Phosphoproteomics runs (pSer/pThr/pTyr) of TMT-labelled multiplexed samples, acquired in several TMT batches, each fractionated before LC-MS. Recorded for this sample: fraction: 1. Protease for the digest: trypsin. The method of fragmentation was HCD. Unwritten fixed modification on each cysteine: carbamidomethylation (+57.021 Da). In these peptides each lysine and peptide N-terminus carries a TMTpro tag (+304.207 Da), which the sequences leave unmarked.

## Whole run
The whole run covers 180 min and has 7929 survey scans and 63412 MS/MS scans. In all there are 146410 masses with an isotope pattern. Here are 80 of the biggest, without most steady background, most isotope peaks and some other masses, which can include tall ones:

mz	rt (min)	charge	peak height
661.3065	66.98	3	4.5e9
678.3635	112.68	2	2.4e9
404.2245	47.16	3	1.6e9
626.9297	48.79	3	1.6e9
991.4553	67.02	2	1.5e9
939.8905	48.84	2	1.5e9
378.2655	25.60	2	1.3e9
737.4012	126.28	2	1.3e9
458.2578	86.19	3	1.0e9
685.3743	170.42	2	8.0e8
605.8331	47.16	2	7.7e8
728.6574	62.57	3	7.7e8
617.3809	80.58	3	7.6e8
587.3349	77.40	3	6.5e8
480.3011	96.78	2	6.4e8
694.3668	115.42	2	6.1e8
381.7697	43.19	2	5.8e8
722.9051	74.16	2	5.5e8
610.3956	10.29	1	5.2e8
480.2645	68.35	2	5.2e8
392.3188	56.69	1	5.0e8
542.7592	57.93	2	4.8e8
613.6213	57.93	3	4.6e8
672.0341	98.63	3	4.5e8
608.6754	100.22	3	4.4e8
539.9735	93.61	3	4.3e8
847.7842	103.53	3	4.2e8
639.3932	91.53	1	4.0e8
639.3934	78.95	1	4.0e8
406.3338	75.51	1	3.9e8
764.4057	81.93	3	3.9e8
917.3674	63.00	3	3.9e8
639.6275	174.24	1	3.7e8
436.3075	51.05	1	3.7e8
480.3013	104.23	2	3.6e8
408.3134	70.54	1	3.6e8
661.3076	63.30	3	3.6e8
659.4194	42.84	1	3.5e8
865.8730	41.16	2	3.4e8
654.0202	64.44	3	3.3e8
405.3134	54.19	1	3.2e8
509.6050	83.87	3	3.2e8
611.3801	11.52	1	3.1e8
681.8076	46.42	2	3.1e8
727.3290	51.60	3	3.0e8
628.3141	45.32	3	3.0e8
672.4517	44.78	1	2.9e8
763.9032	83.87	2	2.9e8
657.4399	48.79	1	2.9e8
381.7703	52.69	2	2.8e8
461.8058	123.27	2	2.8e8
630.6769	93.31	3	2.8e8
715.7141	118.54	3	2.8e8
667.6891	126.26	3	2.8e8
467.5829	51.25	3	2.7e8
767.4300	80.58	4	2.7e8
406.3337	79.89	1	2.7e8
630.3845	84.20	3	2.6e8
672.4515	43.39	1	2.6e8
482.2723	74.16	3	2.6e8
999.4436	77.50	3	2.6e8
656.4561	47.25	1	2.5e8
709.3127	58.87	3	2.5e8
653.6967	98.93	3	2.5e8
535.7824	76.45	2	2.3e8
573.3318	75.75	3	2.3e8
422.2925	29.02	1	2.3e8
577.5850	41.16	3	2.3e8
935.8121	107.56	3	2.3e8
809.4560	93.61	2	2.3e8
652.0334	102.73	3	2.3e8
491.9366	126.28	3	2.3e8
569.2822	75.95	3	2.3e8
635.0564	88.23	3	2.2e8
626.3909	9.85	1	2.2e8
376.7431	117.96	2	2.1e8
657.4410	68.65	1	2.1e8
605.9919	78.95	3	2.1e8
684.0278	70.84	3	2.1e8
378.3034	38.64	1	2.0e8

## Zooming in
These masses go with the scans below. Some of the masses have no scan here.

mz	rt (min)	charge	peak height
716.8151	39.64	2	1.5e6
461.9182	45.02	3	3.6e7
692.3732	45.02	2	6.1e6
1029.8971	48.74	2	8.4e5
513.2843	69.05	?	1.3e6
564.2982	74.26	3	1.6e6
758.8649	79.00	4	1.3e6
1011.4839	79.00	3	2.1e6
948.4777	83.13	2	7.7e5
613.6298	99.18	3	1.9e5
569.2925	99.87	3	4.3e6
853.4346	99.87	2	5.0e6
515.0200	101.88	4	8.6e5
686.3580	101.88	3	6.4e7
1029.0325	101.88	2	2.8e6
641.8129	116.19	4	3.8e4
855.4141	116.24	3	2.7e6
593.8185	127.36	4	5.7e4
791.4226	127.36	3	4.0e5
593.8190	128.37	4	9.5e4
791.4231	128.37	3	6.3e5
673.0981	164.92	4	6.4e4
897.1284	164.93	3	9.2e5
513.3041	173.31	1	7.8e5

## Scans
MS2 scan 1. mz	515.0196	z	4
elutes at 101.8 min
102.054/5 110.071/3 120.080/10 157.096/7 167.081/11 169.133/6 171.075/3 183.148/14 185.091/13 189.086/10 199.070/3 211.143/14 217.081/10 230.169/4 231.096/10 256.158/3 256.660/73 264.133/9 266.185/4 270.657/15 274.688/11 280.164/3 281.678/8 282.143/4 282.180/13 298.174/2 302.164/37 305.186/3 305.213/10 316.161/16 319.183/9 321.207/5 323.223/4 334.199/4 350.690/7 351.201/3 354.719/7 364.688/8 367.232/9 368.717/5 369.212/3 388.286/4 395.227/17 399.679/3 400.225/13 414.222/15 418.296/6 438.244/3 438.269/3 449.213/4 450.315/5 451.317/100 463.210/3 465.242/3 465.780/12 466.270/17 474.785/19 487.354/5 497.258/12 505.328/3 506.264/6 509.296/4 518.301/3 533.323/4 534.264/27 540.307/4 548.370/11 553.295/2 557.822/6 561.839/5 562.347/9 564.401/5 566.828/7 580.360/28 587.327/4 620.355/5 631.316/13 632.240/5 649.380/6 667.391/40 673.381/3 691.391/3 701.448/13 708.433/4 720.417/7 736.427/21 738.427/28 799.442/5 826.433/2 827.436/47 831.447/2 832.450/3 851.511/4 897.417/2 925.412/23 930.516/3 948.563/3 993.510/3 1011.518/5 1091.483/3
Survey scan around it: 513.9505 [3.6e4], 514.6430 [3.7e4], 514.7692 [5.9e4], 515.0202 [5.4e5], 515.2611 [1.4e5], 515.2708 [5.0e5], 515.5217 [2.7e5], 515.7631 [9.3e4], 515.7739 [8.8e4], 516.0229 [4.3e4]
ID: CS[Phospho]PPVPSPLASEK
Confidence in the match: 99%
Interpreted peaks: 102.054 = immonium E, 157.096 = PS-CO internal, 167.081 = PS-H2O internal, 183.148 = PL-CO internal, 185.091 = PS internal, 189.086 = SE-CO internal, 199.070 = SE-H2O internal, 211.143 = PL internal, 217.081 = SE internal, 264.133 = PSP-H2O internal, 280.164 = SPL-H2O internal, 281.678 = y2-H2O++, 282.143 = PSP internal, 282.180 = PLA internal, 298.174 = SPL internal, 305.213 = intact tag, 334.199 = y3++, 369.212 = SPLA internal, 395.227 = PSPL internal, 451.317 = y1, 465.242 = b1, 465.780 = y6-H2O++, 466.270 = y6-NH3++, 474.785 = y6++, 509.296 = y7-H2O++, 518.301 = y7++, 534.264 = b2-H3PO4, 553.295 = PSPLAS internal, 557.822 = y8-H2O++, 562.347 = y2-H2O, 566.828 = y8++, 580.360 = y2, 631.316 = b3-H3PO4, 632.240 = b2, 649.380 = y3-H2O, 667.391 = y3, 720.417 = y4-H2O, 738.427 = y4, 827.436 = b5-H3PO4, 851.511 = y5, 897.417 = a5, 925.412 = b5, 948.563 = y6, 1011.518 = b7-H3PO4, 1091.483 = b7-H2O

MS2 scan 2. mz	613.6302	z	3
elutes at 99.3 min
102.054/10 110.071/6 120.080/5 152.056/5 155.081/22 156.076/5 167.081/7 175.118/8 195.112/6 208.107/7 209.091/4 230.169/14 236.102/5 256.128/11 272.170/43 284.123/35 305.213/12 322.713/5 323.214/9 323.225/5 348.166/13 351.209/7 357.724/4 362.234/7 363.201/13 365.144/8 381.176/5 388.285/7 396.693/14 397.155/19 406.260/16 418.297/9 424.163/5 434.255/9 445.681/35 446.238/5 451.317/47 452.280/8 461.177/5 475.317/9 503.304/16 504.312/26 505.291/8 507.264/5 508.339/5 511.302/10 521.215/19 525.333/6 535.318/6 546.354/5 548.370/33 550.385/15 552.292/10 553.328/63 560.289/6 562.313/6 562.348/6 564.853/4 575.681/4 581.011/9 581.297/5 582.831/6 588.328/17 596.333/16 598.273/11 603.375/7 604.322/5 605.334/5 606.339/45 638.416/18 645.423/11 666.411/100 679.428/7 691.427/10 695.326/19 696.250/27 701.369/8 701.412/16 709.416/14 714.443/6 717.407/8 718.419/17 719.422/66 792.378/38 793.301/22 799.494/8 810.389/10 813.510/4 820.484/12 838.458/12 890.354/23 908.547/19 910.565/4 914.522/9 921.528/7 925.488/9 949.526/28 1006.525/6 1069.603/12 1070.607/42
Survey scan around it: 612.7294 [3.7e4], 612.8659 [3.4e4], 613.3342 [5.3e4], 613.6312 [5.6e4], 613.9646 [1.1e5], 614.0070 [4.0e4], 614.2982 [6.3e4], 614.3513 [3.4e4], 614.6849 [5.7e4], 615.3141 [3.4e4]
ID: TFLPGEPPPCS[Phospho]PR
Confidence in the match: 99%
Interpreted peaks: 102.054 = immonium E, 120.080 = immonium F, 175.118 = y1, 272.170 = y2, 284.123 = PGE internal, 305.213 = intact tag, 348.166 = y6-H3PO4++, 381.176 = PGEP internal, 396.693 = y7-H3PO4++, 397.155 = y6++, 406.260 = b1, 445.681 = y7++, 525.333 = a2, 535.318 = b2-H2O, 553.328 = b2, 598.273 = y5-H3PO4, 638.416 = a3, 666.411 = b3, 695.326 = y6-H3PO4, 696.250 = y5, 792.378 = y7-H3PO4, 793.301 = y6, 820.484 = b5, 890.354 = y7, 921.528 = a6, 949.526 = b6

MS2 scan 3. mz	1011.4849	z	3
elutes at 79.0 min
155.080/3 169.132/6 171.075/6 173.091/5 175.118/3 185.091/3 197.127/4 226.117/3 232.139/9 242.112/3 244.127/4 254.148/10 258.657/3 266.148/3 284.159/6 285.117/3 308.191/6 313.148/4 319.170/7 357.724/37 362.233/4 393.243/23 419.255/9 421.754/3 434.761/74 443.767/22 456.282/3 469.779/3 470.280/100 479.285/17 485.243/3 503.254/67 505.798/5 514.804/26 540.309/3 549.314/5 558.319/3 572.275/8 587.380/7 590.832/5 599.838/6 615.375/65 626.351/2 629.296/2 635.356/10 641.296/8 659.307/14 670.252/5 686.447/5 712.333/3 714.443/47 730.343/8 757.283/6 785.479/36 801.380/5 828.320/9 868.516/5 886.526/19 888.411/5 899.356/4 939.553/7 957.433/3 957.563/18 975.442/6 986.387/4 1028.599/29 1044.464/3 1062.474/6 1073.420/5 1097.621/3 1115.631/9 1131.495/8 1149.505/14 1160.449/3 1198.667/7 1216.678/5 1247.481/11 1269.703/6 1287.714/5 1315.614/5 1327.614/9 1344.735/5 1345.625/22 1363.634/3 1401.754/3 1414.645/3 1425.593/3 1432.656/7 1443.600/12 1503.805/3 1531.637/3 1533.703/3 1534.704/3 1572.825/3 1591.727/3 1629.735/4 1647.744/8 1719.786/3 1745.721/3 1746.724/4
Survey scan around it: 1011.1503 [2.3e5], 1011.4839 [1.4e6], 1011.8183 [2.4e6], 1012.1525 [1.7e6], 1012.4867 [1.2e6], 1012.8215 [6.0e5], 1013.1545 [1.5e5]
ID: GGPVVATAASTAGGTSPVSSSSAASS[Phospho]PSSGR
Confidence in the match: 99%
Interpreted peaks: 155.080 = GP internal, 169.132 = PV-CO internal, 173.091 = AT internal, 175.118 = y1, 185.091 = SP internal, 197.127 = PV internal, 226.117 = ATA-H2O internal, 232.139 = y2, 244.127 = ATA internal, 254.148 = GPV internal, 266.148 = SPV-H2O internal, 284.159 = SPV internal, 319.170 = y3, 362.233 = b1, 419.255 = b2, 485.243 = y5-H2O, 503.254 = y5, 572.275 = y6-H3PO4, 587.380 = a4, 615.375 = b4, 659.307 = y7-H3PO4, 670.252 = y6, 686.447 = a5, 714.443 = b5, 730.343 = y8-H3PO4, 757.283 = y7, 785.479 = b6, 801.380 = y9-H3PO4, 828.320 = y8, 868.516 = b7-H2O, 886.526 = b7, 888.411 = y10-H3PO4, 899.356 = y9, 939.553 = b8-H2O, 957.563 = b8, 975.442 = y11-H3PO4, 986.387 = y10, 1028.599 = b9, 1062.474 = y12-H3PO4, 1073.420 = y11, 1097.621 = b10-H2O, 1115.631 = b10, 1149.505 = y13-H3PO4, 1160.449 = y12, 1198.667 = b11-H2O, 1216.678 = b11, 1247.481 = y13, 1269.703 = b12-H2O, 1287.714 = b12, 1344.735 = b13, 1345.625 = y15-H3PO4, 1401.754 = b14, 1425.593 = y15-H2O, 1432.656 = y16-H3PO4, 1443.600 = y15, 1533.703 = y17-H3PO4, 1534.704 = y17-H3PO4 isotope, 1647.744 = y19-H3PO4, 1745.721 = y19, 1746.724 = y19 isotope

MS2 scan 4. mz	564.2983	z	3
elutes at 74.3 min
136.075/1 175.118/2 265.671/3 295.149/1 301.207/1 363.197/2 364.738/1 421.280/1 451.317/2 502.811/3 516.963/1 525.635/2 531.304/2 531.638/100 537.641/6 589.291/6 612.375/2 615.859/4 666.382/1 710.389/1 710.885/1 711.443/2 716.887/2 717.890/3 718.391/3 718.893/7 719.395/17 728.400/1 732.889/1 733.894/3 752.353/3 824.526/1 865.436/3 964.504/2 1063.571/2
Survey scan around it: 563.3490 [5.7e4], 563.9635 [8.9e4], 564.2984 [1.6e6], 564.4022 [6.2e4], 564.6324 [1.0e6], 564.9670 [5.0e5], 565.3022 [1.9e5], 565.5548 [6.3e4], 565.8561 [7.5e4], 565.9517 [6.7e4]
ID: S[Phospho]RVVLYPETSR
Confidence in the match: 99%
Interpreted peaks: 136.075 = immonium Y, 175.118 = y1, 265.671 = b2-H3PO4++, 295.149 = y5++, 363.197 = y3, 364.738 = b4-H3PO4++, 421.280 = b5-H3PO4++, 502.811 = b6-H3PO4++, 531.638 = precursor-H3PO4+++, 589.291 = y5, 615.859 = b8-H3PO4++, 666.382 = b9-H3PO4++, 752.353 = y6, 865.436 = y7, 964.504 = y8, 1063.571 = y9

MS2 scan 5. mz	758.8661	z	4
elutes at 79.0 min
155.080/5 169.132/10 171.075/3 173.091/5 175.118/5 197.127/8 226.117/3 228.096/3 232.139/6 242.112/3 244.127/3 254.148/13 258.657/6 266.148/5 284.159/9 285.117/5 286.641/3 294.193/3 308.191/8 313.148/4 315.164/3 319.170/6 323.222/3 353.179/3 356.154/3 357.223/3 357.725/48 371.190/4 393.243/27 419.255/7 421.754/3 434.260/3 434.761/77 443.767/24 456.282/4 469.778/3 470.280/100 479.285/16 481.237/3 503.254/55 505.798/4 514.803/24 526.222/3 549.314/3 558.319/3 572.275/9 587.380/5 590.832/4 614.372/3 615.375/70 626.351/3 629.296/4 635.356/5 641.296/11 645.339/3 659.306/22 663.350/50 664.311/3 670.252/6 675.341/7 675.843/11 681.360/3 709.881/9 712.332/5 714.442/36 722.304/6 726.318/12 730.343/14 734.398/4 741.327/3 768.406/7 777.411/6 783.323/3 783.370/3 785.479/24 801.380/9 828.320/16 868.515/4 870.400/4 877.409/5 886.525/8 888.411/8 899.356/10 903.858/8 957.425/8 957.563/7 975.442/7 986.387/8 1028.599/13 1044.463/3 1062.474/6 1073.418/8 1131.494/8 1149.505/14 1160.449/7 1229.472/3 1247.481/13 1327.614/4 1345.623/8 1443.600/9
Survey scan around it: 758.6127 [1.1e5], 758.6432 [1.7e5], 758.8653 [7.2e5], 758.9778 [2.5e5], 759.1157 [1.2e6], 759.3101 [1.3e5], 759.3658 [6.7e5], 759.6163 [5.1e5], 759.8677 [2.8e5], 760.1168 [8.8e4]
Same neutral mass as scan 3, at another charge and at about the same time. Shared peaks include that scan's y6, y8, y9, y10, y11, y12, y13 and y15.
ID: GGPVVATAASTAGGTSPVSSSSAASS[Phospho]PSSGR
Confidence in the match: 99%
Interpreted peaks: 175.118 = y1, 226.117 = ATA-H2O internal, 232.139 = y2, 244.127 = ATA internal, 254.148 = GPV internal, 266.148 = SPV-H2O internal, 284.159 = SPV internal, 286.641 = y6-H3PO4++, 315.164 = ATAA internal, 319.170 = y3, 371.190 = SPVS internal, 419.255 = b2, 503.254 = y5, 572.275 = y6-H3PO4, 587.380 = a4, 615.375 = b4, 659.306 = y7-H3PO4, 670.252 = y6, 714.442 = b5, 722.304 = y15++, 730.343 = y8-H3PO4, 785.479 = b6, 801.380 = y9-H3PO4, 828.320 = y8, 868.515 = b7-H2O, 886.525 = b7, 888.411 = y10-H3PO4, 899.356 = y9, 957.563 = b8, 975.442 = y11-H3PO4, 986.387 = y10, 1028.599 = b9, 1062.474 = y12-H3PO4, 1073.418 = y11, 1149.505 = y13-H3PO4, 1160.449 = y12, 1229.472 = y13-H2O, 1247.481 = y13, 1345.623 = y15-H3PO4, 1443.600 = y15

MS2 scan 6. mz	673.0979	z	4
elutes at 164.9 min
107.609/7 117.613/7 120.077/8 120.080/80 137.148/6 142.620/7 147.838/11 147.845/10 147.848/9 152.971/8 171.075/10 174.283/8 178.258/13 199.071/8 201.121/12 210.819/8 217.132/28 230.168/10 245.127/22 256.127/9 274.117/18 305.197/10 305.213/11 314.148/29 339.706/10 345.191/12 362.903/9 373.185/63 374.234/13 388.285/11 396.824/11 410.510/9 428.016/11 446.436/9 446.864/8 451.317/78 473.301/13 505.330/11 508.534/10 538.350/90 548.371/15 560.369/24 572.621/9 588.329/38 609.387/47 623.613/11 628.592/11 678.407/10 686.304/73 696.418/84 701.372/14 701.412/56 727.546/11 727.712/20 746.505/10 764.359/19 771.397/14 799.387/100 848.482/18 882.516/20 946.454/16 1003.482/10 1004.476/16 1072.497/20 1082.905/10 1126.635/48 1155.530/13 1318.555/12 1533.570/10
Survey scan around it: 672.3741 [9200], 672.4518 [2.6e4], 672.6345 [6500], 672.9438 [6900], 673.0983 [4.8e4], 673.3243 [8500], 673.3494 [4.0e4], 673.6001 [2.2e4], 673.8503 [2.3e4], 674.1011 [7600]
ID: S[Phospho]VDIFGSTPFQPFSVSASK
Confidence in the match: 98%
Interpreted peaks: 120.080 = immonium F, 217.132 = PF-CO internal, 245.127 = PF internal, 305.197 = y3++, 305.213 = intact tag, 339.706 = y4-H2O++, 373.185 = PFQ internal, 451.317 = y1, 473.301 = b2-H3PO4, 538.350 = y2, 588.329 = b3-H3PO4, 609.387 = y3, 678.407 = y4-H2O, 686.304 = b3, 696.418 = y4, 701.412 = b4-H3PO4, 771.397 = a4, 799.387 = b4, 848.482 = b5-H3PO4, 882.516 = y6, 946.454 = b5, 1003.482 = b6, 1072.497 = b7-H2O, 1126.635 = y8

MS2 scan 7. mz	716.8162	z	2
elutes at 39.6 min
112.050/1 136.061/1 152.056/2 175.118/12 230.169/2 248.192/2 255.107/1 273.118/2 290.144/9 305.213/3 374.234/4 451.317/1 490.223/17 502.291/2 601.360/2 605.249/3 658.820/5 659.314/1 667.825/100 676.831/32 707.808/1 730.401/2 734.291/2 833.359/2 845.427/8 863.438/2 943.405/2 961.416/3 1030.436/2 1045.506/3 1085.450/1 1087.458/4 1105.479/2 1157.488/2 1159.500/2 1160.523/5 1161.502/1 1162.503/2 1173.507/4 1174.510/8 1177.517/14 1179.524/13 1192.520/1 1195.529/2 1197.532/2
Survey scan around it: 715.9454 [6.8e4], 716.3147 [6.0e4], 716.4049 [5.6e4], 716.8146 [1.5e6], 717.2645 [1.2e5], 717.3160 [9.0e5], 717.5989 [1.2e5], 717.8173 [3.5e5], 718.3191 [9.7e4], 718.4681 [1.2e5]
ID: S[Phospho]QVEDAEDR
Confidence in the match: 99%
Interpreted peaks: 175.118 = y1, 273.118 = y2-NH3, 290.144 = y2, 305.213 = intact tag, 490.223 = y4, 502.291 = b2-H3PO4, 601.360 = b3-H3PO4, 605.249 = y5, 667.825 = precursor-H3PO4++, 707.808 = precursor-H2O++, 730.401 = b4-H3PO4, 734.291 = y6, 833.359 = y7, 845.427 = b5-H3PO4, 943.405 = b5, 961.416 = y8, 1045.506 = b7-H3PO4, 1160.523 = b8-H3PO4

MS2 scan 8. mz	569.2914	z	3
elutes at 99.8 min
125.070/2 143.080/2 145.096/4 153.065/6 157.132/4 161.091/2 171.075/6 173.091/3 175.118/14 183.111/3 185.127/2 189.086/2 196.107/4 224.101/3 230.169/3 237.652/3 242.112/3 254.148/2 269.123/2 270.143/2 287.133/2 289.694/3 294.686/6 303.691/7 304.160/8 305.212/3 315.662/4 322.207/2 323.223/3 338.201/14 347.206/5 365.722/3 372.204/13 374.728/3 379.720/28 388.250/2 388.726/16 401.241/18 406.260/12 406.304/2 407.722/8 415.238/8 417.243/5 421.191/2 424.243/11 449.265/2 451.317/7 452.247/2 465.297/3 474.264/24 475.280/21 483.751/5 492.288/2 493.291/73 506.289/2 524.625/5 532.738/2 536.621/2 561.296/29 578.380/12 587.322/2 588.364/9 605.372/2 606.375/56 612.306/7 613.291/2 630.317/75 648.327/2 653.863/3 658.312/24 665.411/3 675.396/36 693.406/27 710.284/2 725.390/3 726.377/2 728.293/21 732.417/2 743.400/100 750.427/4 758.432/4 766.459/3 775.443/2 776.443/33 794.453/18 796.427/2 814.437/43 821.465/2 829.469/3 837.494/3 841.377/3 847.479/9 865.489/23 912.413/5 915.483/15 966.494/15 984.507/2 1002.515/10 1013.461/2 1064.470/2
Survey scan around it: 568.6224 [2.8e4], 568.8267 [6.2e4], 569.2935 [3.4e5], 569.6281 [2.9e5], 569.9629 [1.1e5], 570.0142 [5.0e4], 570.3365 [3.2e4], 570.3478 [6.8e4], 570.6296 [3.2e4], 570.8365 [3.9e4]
ID: TSLSTALS[Phospho]SGLER
Confidence in the match: 98%
Interpreted peaks: 145.096 = TA-CO internal, 157.132 = AL-CO internal, 161.091 = ST-CO internal, 171.075 = ST-H2O internal, 173.091 = TA internal, 175.118 = y1, 185.127 = AL internal, 189.086 = ST internal, 287.133 = y2-NH3, 304.160 = y2, 305.212 = intact tag, 315.662 = y6-H3PO4++, 372.204 = y7-H3PO4++, 406.260 = b1, 407.722 = y8-H3PO4++, 417.243 = y3, 421.191 = y7++, 465.297 = a2, 474.264 = y4, 475.280 = b2-H2O, 493.291 = b2, 561.296 = y5, 578.380 = a3, 588.364 = b3-H2O, 606.375 = b3, 630.317 = y6-H3PO4, 665.411 = a4, 675.396 = b4-H2O, 693.406 = b4, 710.284 = y6-H2O, 728.293 = y6, 743.400 = y7-H3PO4, 766.459 = a5, 776.443 = b5-H2O, 794.453 = b5, 814.437 = y8-H3PO4, 837.494 = a6, 841.377 = y7, 847.479 = b6-H2O, 865.489 = b6, 912.413 = y8, 915.483 = y9-H3PO4, 1002.515 = y10-H3PO4, 1013.461 = y9

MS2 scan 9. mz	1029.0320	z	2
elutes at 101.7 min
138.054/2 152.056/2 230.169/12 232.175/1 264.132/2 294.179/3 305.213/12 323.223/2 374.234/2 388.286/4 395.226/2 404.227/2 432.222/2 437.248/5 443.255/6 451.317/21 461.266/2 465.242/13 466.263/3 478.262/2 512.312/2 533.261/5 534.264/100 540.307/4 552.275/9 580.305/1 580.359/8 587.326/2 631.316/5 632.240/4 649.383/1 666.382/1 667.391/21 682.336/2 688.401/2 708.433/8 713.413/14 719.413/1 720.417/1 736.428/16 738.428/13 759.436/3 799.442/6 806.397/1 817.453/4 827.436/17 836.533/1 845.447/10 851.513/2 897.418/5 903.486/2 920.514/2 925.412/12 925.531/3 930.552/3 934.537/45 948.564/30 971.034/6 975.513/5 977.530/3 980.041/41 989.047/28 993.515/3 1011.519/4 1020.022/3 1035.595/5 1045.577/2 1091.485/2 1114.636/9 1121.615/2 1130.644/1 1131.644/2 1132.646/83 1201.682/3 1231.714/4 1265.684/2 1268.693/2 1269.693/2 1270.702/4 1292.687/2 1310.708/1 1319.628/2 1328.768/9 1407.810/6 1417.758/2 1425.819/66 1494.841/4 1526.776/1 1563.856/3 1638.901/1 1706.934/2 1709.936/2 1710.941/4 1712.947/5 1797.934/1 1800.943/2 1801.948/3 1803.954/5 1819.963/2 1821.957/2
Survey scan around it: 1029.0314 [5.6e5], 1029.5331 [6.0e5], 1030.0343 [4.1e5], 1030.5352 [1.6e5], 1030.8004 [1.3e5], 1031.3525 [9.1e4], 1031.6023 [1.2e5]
The same neutral mass as scan 1, at another charge and at about the same time. The peaks in common include scan 1's b2, b5, y1, y2, y3, y4, y5 and y6.
ID: CS[Phospho]PPVPSPLASEK
Confidence in the match: 99%
Interpreted peaks: 294.179 = PPV internal, 305.213 = intact tag, 395.226 = PSPL internal, 437.248 = a1, 451.317 = y1, 465.242 = b1, 466.263 = PSPLA internal, 478.262 = PPVPS internal, 534.264 = b2-H3PO4, 580.359 = y2, 631.316 = b3-H3PO4, 632.240 = b2, 649.383 = y3-H2O, 667.391 = y3, 713.413 = y11++, 720.417 = y4-H2O, 738.428 = y4, 827.436 = b5-H3PO4, 851.513 = y5, 897.418 = a5, 925.412 = b5, 930.552 = y6-H2O, 948.564 = y6, 980.041 = precursor-H3PO4++, 1011.519 = b7-H3PO4, 1020.022 = precursor-H2O++, 1035.595 = y7, 1091.485 = b7-H2O, 1114.636 = y8-H2O, 1132.646 = y8, 1231.714 = y9, 1292.687 = b10-H3PO4, 1319.628 = b9, 1328.768 = y10, 1407.810 = y11-H2O, 1425.819 = y11, 1494.841 = y12-H3PO4

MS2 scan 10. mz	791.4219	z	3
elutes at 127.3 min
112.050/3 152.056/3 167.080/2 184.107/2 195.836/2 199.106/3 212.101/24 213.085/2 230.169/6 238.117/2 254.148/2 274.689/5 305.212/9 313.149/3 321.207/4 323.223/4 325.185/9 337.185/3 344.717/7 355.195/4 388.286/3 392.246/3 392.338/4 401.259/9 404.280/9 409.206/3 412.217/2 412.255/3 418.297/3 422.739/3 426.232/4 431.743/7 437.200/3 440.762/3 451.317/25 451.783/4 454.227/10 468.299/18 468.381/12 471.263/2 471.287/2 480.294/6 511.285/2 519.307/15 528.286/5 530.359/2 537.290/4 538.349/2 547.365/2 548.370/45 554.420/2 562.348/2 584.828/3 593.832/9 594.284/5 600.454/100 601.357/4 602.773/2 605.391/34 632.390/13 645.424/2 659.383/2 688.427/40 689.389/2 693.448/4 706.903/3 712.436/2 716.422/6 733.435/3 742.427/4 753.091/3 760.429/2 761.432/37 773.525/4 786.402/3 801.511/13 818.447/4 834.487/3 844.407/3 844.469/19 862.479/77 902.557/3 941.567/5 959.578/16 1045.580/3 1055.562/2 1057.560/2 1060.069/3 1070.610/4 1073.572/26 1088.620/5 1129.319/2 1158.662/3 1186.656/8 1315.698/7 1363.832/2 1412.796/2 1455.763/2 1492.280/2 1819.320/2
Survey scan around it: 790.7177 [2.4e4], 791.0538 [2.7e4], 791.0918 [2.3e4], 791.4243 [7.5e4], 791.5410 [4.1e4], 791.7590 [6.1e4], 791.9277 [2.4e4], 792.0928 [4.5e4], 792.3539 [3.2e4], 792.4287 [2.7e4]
ID: VDIETPNLEGTLT[Phospho]GPK
Confidence in the match: 99%
Interpreted peaks: 184.107 = PN-CO internal, 199.106 = TP internal, 212.101 = PN internal, 274.689 = y2++, 305.212 = intact tag, 313.149 = TPN internal, 325.185 = PNL internal, 344.717 = y4-H3PO4++, 401.259 = y5-H3PO4++, 404.280 = b1, 426.232 = TPNL internal, 451.317 = y1, 451.783 = y6-H3PO4++, 454.227 = PNLE internal, 480.294 = y7-H3PO4++, 519.307 = b2, 530.359 = y2-H2O, 548.370 = y2, 601.357 = y9-H3PO4++, 605.391 = y3, 632.390 = b3, 688.427 = y4-H3PO4, 706.903 = y11-H3PO4++, 733.435 = a4, 761.432 = b4, 786.402 = y4, 801.511 = y5-H3PO4, 834.487 = a5, 844.469 = b5-H2O, 862.479 = b5, 902.557 = y6-H3PO4, 959.578 = y7-H3PO4, 1045.580 = a7, 1055.562 = b7-H2O, 1057.560 = y7, 1073.572 = b7, 1088.620 = y8-H3PO4, 1158.662 = a8, 1186.656 = b8, 1315.698 = b9, 1412.796 = y11-H3PO4, 1455.763 = b11-H2O

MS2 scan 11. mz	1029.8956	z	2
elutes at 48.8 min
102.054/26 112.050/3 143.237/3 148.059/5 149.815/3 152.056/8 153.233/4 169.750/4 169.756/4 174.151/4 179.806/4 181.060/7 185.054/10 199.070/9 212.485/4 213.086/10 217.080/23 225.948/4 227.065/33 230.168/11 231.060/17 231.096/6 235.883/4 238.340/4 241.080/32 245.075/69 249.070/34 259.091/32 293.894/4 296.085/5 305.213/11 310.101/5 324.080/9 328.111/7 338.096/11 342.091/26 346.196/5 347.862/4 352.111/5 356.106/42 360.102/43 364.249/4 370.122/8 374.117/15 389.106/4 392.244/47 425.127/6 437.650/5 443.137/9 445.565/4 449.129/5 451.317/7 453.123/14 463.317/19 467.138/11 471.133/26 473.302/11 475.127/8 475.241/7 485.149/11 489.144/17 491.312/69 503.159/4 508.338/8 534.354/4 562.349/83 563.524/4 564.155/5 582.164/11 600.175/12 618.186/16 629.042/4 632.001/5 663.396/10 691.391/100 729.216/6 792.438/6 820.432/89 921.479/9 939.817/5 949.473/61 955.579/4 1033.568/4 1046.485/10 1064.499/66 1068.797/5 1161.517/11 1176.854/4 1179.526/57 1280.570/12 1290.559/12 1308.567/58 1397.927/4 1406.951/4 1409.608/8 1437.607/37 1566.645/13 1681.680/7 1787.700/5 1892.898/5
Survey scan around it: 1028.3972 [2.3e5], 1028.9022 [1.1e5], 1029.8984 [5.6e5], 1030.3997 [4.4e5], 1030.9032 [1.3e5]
ID: SVAEEEDDEEEDEDD
Confidence in the match: 99%
Interpreted peaks: 102.054 = immonium E, 217.080 = ED-CO internal, 227.065 = ED-H2O internal, 231.060 = y2-H2O, 231.096 = EE-CO internal, 241.080 = EE-H2O internal, 245.075 = ED internal, 249.070 = y2, 259.091 = EE internal, 305.213 = intact tag, 356.106 = EED-H2O internal, 360.102 = y3-H2O, 364.249 = a1, 374.117 = EED internal, 392.244 = b1, 463.317 = a2, 473.302 = b2-H2O, 475.127 = y4-H2O, 489.144 = EEDD internal, 491.312 = b2, 503.159 = EEED internal, 534.354 = a3, 562.349 = b3, 663.396 = a4, 691.391 = b4, 792.438 = a5, 820.432 = b5, 921.479 = a6, 949.473 = b6, 1046.485 = b7-H2O, 1064.499 = b7, 1161.517 = b8-H2O, 1179.526 = b8, 1280.570 = a9, 1290.559 = b9-H2O, 1308.567 = b9, 1409.608 = a10, 1437.607 = b10, 1566.645 = b11, 1681.680 = b12

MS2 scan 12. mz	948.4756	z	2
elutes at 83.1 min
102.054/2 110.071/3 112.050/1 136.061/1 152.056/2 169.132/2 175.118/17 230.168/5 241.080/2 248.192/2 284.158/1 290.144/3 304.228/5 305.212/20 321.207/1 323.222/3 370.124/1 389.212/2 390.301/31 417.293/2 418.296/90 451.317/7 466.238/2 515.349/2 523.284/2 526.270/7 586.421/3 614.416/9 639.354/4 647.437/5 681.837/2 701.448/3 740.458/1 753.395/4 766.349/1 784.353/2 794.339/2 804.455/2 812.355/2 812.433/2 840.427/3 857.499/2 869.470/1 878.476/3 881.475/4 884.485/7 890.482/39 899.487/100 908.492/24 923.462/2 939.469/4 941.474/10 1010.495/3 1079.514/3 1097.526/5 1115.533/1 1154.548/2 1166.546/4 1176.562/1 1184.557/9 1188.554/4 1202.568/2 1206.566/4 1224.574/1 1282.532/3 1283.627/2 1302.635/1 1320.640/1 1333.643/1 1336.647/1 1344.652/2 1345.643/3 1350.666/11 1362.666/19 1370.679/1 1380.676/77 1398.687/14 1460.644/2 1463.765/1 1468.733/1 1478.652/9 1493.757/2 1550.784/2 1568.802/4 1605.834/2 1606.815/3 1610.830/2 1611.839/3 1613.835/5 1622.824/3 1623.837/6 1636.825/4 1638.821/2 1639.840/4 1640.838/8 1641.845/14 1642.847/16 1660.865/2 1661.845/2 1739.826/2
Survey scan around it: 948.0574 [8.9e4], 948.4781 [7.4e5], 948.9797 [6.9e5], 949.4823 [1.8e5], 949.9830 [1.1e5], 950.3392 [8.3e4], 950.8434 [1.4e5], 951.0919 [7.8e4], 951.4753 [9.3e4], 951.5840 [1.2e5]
ID: LPVSSS[Phospho]TSNLHVDR
Confidence in the match: 75%
Other candidates: LPVSS[Phospho]STSNLHVDR (20%)
Interpreted peaks for the leading candidate: 110.071 = immonium H, 175.118 = y1, 284.158 = PVS internal, 290.144 = y2, 305.212 = intact tag, 389.212 = y3, 390.301 = a1, 418.296 = b1, 515.349 = b2, 526.270 = y4, 586.421 = a3, 614.416 = b3, 639.354 = y5, 701.448 = b4, 753.395 = y6, 812.433 = b13-H3PO4++, 840.427 = y7, 857.499 = b6-H3PO4, 899.487 = precursor-H3PO4++, 923.462 = y8-H2O, 939.469 = precursor-H2O++, 941.474 = y8, 1010.495 = y9-H3PO4, 1097.526 = y10-H3PO4, 1184.557 = y11-H3PO4, 1282.532 = y11, 1283.627 = y12-H3PO4, 1370.679 = b10, 1380.676 = y13-H3PO4, 1460.644 = y13-H2O, 1478.652 = y13, 1606.815 = b12

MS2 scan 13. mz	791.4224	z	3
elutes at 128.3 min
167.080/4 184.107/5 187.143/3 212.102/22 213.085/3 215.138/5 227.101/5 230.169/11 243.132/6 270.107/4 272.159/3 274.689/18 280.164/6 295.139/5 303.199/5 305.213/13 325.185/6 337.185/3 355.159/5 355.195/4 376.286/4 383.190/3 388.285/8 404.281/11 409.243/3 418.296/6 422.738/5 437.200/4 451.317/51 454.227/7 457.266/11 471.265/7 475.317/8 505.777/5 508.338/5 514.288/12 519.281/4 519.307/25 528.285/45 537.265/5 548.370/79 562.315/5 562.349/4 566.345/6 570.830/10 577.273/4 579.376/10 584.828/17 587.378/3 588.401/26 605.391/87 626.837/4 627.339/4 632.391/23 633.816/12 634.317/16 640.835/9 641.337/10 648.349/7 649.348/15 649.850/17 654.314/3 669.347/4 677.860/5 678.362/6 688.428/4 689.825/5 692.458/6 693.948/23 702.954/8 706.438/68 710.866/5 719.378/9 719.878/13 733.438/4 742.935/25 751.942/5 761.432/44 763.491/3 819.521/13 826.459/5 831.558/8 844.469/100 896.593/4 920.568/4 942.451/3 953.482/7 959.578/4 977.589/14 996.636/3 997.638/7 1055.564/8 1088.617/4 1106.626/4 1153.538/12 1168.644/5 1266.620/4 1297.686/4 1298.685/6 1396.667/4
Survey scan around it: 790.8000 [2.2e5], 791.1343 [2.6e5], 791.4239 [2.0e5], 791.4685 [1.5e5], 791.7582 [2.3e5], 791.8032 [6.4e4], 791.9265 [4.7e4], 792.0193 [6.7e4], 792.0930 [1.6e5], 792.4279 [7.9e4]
The same precursor as scan 10. A modification may sit on another residue here, which would move the fragments between the two sites. Shared peaks include scan 10's b1, b2, b3, b4, y1, y2, y2++ and y3.
ID: VDIET[Phospho]PNLEGTLTGPK
Confidence in the match: 99%
Interpreted peaks: 184.107 = PN-CO internal, 187.143 = TL-CO internal, 212.102 = PN internal, 215.138 = TL internal, 243.132 = IE internal, 272.159 = GTL internal, 274.689 = y2++, 303.199 = y3++, 305.213 = intact tag, 325.185 = PNL internal, 376.286 = a1, 404.281 = b1, 451.317 = y1, 454.227 = PNLE internal, 519.307 = b2, 548.370 = y2, 587.378 = y3-H2O, 605.391 = y3, 632.391 = b3, 688.428 = y4-H2O, 706.438 = y4, 733.438 = a4, 761.432 = b4, 819.521 = y5, 844.469 = b5-H3PO4, 920.568 = y6, 942.451 = b5, 959.578 = y7-H2O, 977.589 = y7, 1055.564 = b7-H3PO4, 1088.617 = y8-H2O, 1106.626 = y8, 1153.538 = b7, 1168.644 = b8-H3PO4, 1266.620 = b8, 1297.686 = b9-H3PO4, 1298.685 = b9-H3PO4 isotope

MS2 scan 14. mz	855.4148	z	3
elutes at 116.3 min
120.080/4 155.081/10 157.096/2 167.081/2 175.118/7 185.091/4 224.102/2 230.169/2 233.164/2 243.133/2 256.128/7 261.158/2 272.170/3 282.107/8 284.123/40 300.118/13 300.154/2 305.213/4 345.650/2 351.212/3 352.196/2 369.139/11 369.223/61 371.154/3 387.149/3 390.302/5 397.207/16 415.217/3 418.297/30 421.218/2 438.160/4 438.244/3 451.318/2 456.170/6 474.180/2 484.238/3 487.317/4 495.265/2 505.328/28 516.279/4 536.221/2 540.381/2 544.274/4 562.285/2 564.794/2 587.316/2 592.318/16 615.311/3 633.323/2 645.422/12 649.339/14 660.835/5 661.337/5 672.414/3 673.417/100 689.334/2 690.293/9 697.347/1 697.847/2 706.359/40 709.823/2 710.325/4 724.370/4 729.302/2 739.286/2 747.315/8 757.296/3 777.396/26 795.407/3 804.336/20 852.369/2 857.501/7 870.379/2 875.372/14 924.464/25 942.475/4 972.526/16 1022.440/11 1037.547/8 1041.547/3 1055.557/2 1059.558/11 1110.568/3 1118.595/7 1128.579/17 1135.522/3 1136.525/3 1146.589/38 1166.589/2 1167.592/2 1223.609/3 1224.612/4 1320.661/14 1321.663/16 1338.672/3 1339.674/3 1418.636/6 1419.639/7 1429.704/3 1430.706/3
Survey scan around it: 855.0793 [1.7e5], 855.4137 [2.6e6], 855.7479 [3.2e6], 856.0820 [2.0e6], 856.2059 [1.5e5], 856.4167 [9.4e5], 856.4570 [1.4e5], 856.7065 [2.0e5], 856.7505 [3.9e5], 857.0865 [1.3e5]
ID: ISPAPSDSSPGELFAGGPGS[Phospho]PPR
Confidence in the match: 99%
Interpreted peaks: 120.080 = immonium F, 155.081 = PG internal, 157.096 = SP-CO internal, 167.081 = SP-H2O internal, 175.118 = y1, 185.091 = SP internal, 233.164 = LF-CO internal, 243.133 = EL internal, 256.128 = SPA internal, 261.158 = LF internal, 272.170 = y2, 282.107 = PSD-H2O internal, 284.123 = PGE internal, 300.118 = PSD internal, 300.154 = GEL internal, 305.213 = intact tag, 345.650 = y6++, 351.212 = y3-H2O, 352.196 = y3-NH3, 369.223 = y3, 371.154 = APSD internal, 387.149 = PSDS internal, 390.302 = a1, 397.207 = PGEL internal, 418.297 = b1, 438.244 = y4-H3PO4, 474.180 = PSDSS internal, 487.317 = b2-H2O, 495.265 = y5-H3PO4, 505.328 = b2, 536.221 = y4, 544.274 = PGELF internal, 592.318 = y6-H3PO4, 615.311 = PGELFA internal, 645.422 = a4, 649.339 = y7-H3PO4, 660.835 = y14-H3PO4++, 661.337 = y14-H3PO4++ isotope, 673.417 = b4, 690.293 = y6, 706.359 = y8-H3PO4, 709.823 = y14++, 729.302 = y7-H2O, 747.315 = y7, 777.396 = y9-H3PO4, 804.336 = y8, 857.501 = b6, 875.372 = y9, 924.464 = y10-H3PO4, 972.526 = b7, 1022.440 = y10, 1037.547 = y11-H3PO4, 1041.547 = b8-H2O, 1059.558 = b8, 1118.595 = a9, 1128.579 = b9-H2O, 1135.522 = y11, 1136.525 = y11 isotope, 1146.589 = b9, 1166.589 = y12-H3PO4, 1167.592 = y12-H3PO4 isotope, 1223.609 = y13-H3PO4, 1224.612 = y13-H3PO4 isotope, 1320.661 = y14-H3PO4, 1321.663 = y14-H3PO4 isotope, 1418.636 = y14, 1419.639 = y14 isotope, 1429.704 = b12, 1430.706 = b12 isotope

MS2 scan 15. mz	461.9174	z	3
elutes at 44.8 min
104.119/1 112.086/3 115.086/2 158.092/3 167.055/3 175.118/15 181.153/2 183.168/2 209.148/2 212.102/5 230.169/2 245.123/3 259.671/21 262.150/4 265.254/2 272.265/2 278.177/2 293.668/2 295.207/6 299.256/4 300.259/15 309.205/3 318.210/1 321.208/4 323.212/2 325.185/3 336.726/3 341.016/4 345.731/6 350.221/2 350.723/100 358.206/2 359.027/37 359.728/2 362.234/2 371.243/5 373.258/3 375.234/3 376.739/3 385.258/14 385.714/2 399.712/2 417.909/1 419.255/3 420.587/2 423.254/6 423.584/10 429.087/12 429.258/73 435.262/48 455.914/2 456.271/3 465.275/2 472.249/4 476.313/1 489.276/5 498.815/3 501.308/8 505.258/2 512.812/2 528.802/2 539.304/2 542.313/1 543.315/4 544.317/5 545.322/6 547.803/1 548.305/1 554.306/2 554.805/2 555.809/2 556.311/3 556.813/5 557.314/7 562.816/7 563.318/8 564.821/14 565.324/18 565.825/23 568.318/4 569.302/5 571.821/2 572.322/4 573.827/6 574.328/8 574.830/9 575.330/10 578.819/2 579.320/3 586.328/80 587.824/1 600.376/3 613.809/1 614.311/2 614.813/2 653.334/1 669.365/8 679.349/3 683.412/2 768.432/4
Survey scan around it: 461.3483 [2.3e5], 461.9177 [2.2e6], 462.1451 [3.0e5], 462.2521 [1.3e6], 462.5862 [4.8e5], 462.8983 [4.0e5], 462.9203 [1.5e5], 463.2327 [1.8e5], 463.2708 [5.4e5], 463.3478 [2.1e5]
ID: GRVT[Phospho]PNLSR
Confidence in the match: 99%
Interpreted peaks: 112.086 = immonium R-NH3, 158.092 = y1-NH3, 175.118 = y1, 212.102 = PN internal, 245.123 = y2-NH3, 259.671 = b2++, 262.150 = y2, 293.668 = y5++, 309.205 = b3++, 325.185 = PNL internal, 350.723 = b4-H3PO4++, 358.206 = y3-NH3, 362.234 = b1, 375.234 = y3, 399.712 = b4++, 429.258 = precursor-H3PO4+++, 455.914 = precursor-H2O+++, 456.271 = b6-H3PO4++, 472.249 = y4-NH3, 489.276 = y4, 501.308 = b2-NH3, 505.258 = b6++, 512.812 = b7-H3PO4++, 568.318 = y5-H2O, 569.302 = y5-NH3, 586.328 = y5, 600.376 = b3-NH3, 669.365 = y6-H3PO4, 768.432 = y7-H3PO4

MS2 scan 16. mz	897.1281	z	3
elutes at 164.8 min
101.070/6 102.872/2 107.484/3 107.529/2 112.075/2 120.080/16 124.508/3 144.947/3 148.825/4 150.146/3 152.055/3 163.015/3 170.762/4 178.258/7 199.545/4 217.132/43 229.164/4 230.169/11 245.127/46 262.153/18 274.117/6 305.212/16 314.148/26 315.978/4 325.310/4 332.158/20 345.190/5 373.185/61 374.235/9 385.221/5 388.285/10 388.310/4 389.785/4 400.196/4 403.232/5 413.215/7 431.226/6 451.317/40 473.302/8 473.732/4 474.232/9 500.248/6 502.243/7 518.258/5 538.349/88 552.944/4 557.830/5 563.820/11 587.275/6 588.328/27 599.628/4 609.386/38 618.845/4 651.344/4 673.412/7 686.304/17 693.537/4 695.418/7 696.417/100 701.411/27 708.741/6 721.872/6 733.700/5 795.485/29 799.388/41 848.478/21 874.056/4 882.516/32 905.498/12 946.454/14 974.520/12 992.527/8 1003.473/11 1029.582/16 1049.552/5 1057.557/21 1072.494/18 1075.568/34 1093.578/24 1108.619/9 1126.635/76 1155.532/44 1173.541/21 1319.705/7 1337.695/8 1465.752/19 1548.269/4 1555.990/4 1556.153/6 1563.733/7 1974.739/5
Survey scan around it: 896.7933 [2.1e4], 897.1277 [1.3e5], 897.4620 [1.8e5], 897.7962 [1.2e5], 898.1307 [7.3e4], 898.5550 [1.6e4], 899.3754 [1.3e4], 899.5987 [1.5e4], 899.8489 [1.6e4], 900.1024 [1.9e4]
The same neutral mass as scan 6, in a different charge state and at about the same time. Shared peaks include that scan's b5, b6, y1, y2, y3, y4, y6 and y8.
ID: S[Phospho]VDIFGSTPFQPFSVSASK
Confidence in the match: 98%
Interpreted peaks: 101.070 = immonium Q, 120.080 = immonium F, 217.132 = PF-CO internal, 245.127 = PF internal, 305.212 = intact tag, 314.148 = PFS-H2O internal, 332.158 = PFS internal, 373.185 = PFQ internal, 431.226 = PFSV internal, 451.317 = y1, 473.302 = b2-H3PO4, 474.232 = TPFQ internal, 518.258 = PFSVS internal, 538.349 = y2, 563.820 = y8++, 588.328 = b3-H3PO4, 609.386 = y3, 618.845 = y9-H2O++, 686.304 = b3, 696.417 = y4, 701.411 = b4-H3PO4, 795.485 = y5, 799.388 = b4, 848.478 = b5-H3PO4, 882.516 = y6, 905.498 = b6-H3PO4, 946.454 = b5, 992.527 = b7-H3PO4, 1003.473 = b6, 1029.582 = y7, 1072.494 = b7-H2O, 1093.578 = b8-H3PO4, 1108.619 = y8-H2O, 1126.635 = y8, 1173.541 = b8-H2O, 1337.695 = b10-H3PO4, 1465.752 = b11-H3PO4, 1563.733 = b11

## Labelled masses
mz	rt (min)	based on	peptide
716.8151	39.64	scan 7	S[Phospho]QVEDAEDR
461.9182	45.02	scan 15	GRVT[Phospho]PNLSR
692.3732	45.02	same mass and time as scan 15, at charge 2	GRVT[Phospho]PNLSR
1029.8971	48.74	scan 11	SVAEEEDDEEEDEDD
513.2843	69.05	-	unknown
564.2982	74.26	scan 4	S[Phospho]RVVLYPETSR
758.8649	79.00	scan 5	GGPVVATAASTAGGTSPVSSSSAASS[Phospho]PSSGR
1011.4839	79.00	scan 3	GGPVVATAASTAGGTSPVSSSSAASS[Phospho]PSSGR
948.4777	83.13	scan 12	LPVSSS[Phospho]TSNLHVDR (site uncertain)
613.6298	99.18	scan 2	TFLPGEPPPCS[Phospho]PR
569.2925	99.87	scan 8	TSLSTALS[Phospho]SGLER
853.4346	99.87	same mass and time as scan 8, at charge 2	TSLSTALS[Phospho]SGLER
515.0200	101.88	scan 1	CS[Phospho]PPVPSPLASEK
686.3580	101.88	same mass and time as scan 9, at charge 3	CS[Phospho]PPVPSPLASEK
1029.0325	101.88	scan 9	CS[Phospho]PPVPSPLASEK
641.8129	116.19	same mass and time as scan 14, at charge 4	ISPAPSDSSPGELFAGGPGS[Phospho]PPR
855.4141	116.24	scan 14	ISPAPSDSSPGELFAGGPGS[Phospho]PPR
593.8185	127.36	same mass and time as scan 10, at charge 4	VDIETPNLEGTLT[Phospho]GPK
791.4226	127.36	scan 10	VDIETPNLEGTLT[Phospho]GPK
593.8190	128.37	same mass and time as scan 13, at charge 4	VDIET[Phospho]PNLEGTLTGPK
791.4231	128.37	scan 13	VDIET[Phospho]PNLEGTLTGPK
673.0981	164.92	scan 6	S[Phospho]VDIFGSTPFQPFSVSASK
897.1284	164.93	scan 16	S[Phospho]VDIFGSTPFQPFSVSASK
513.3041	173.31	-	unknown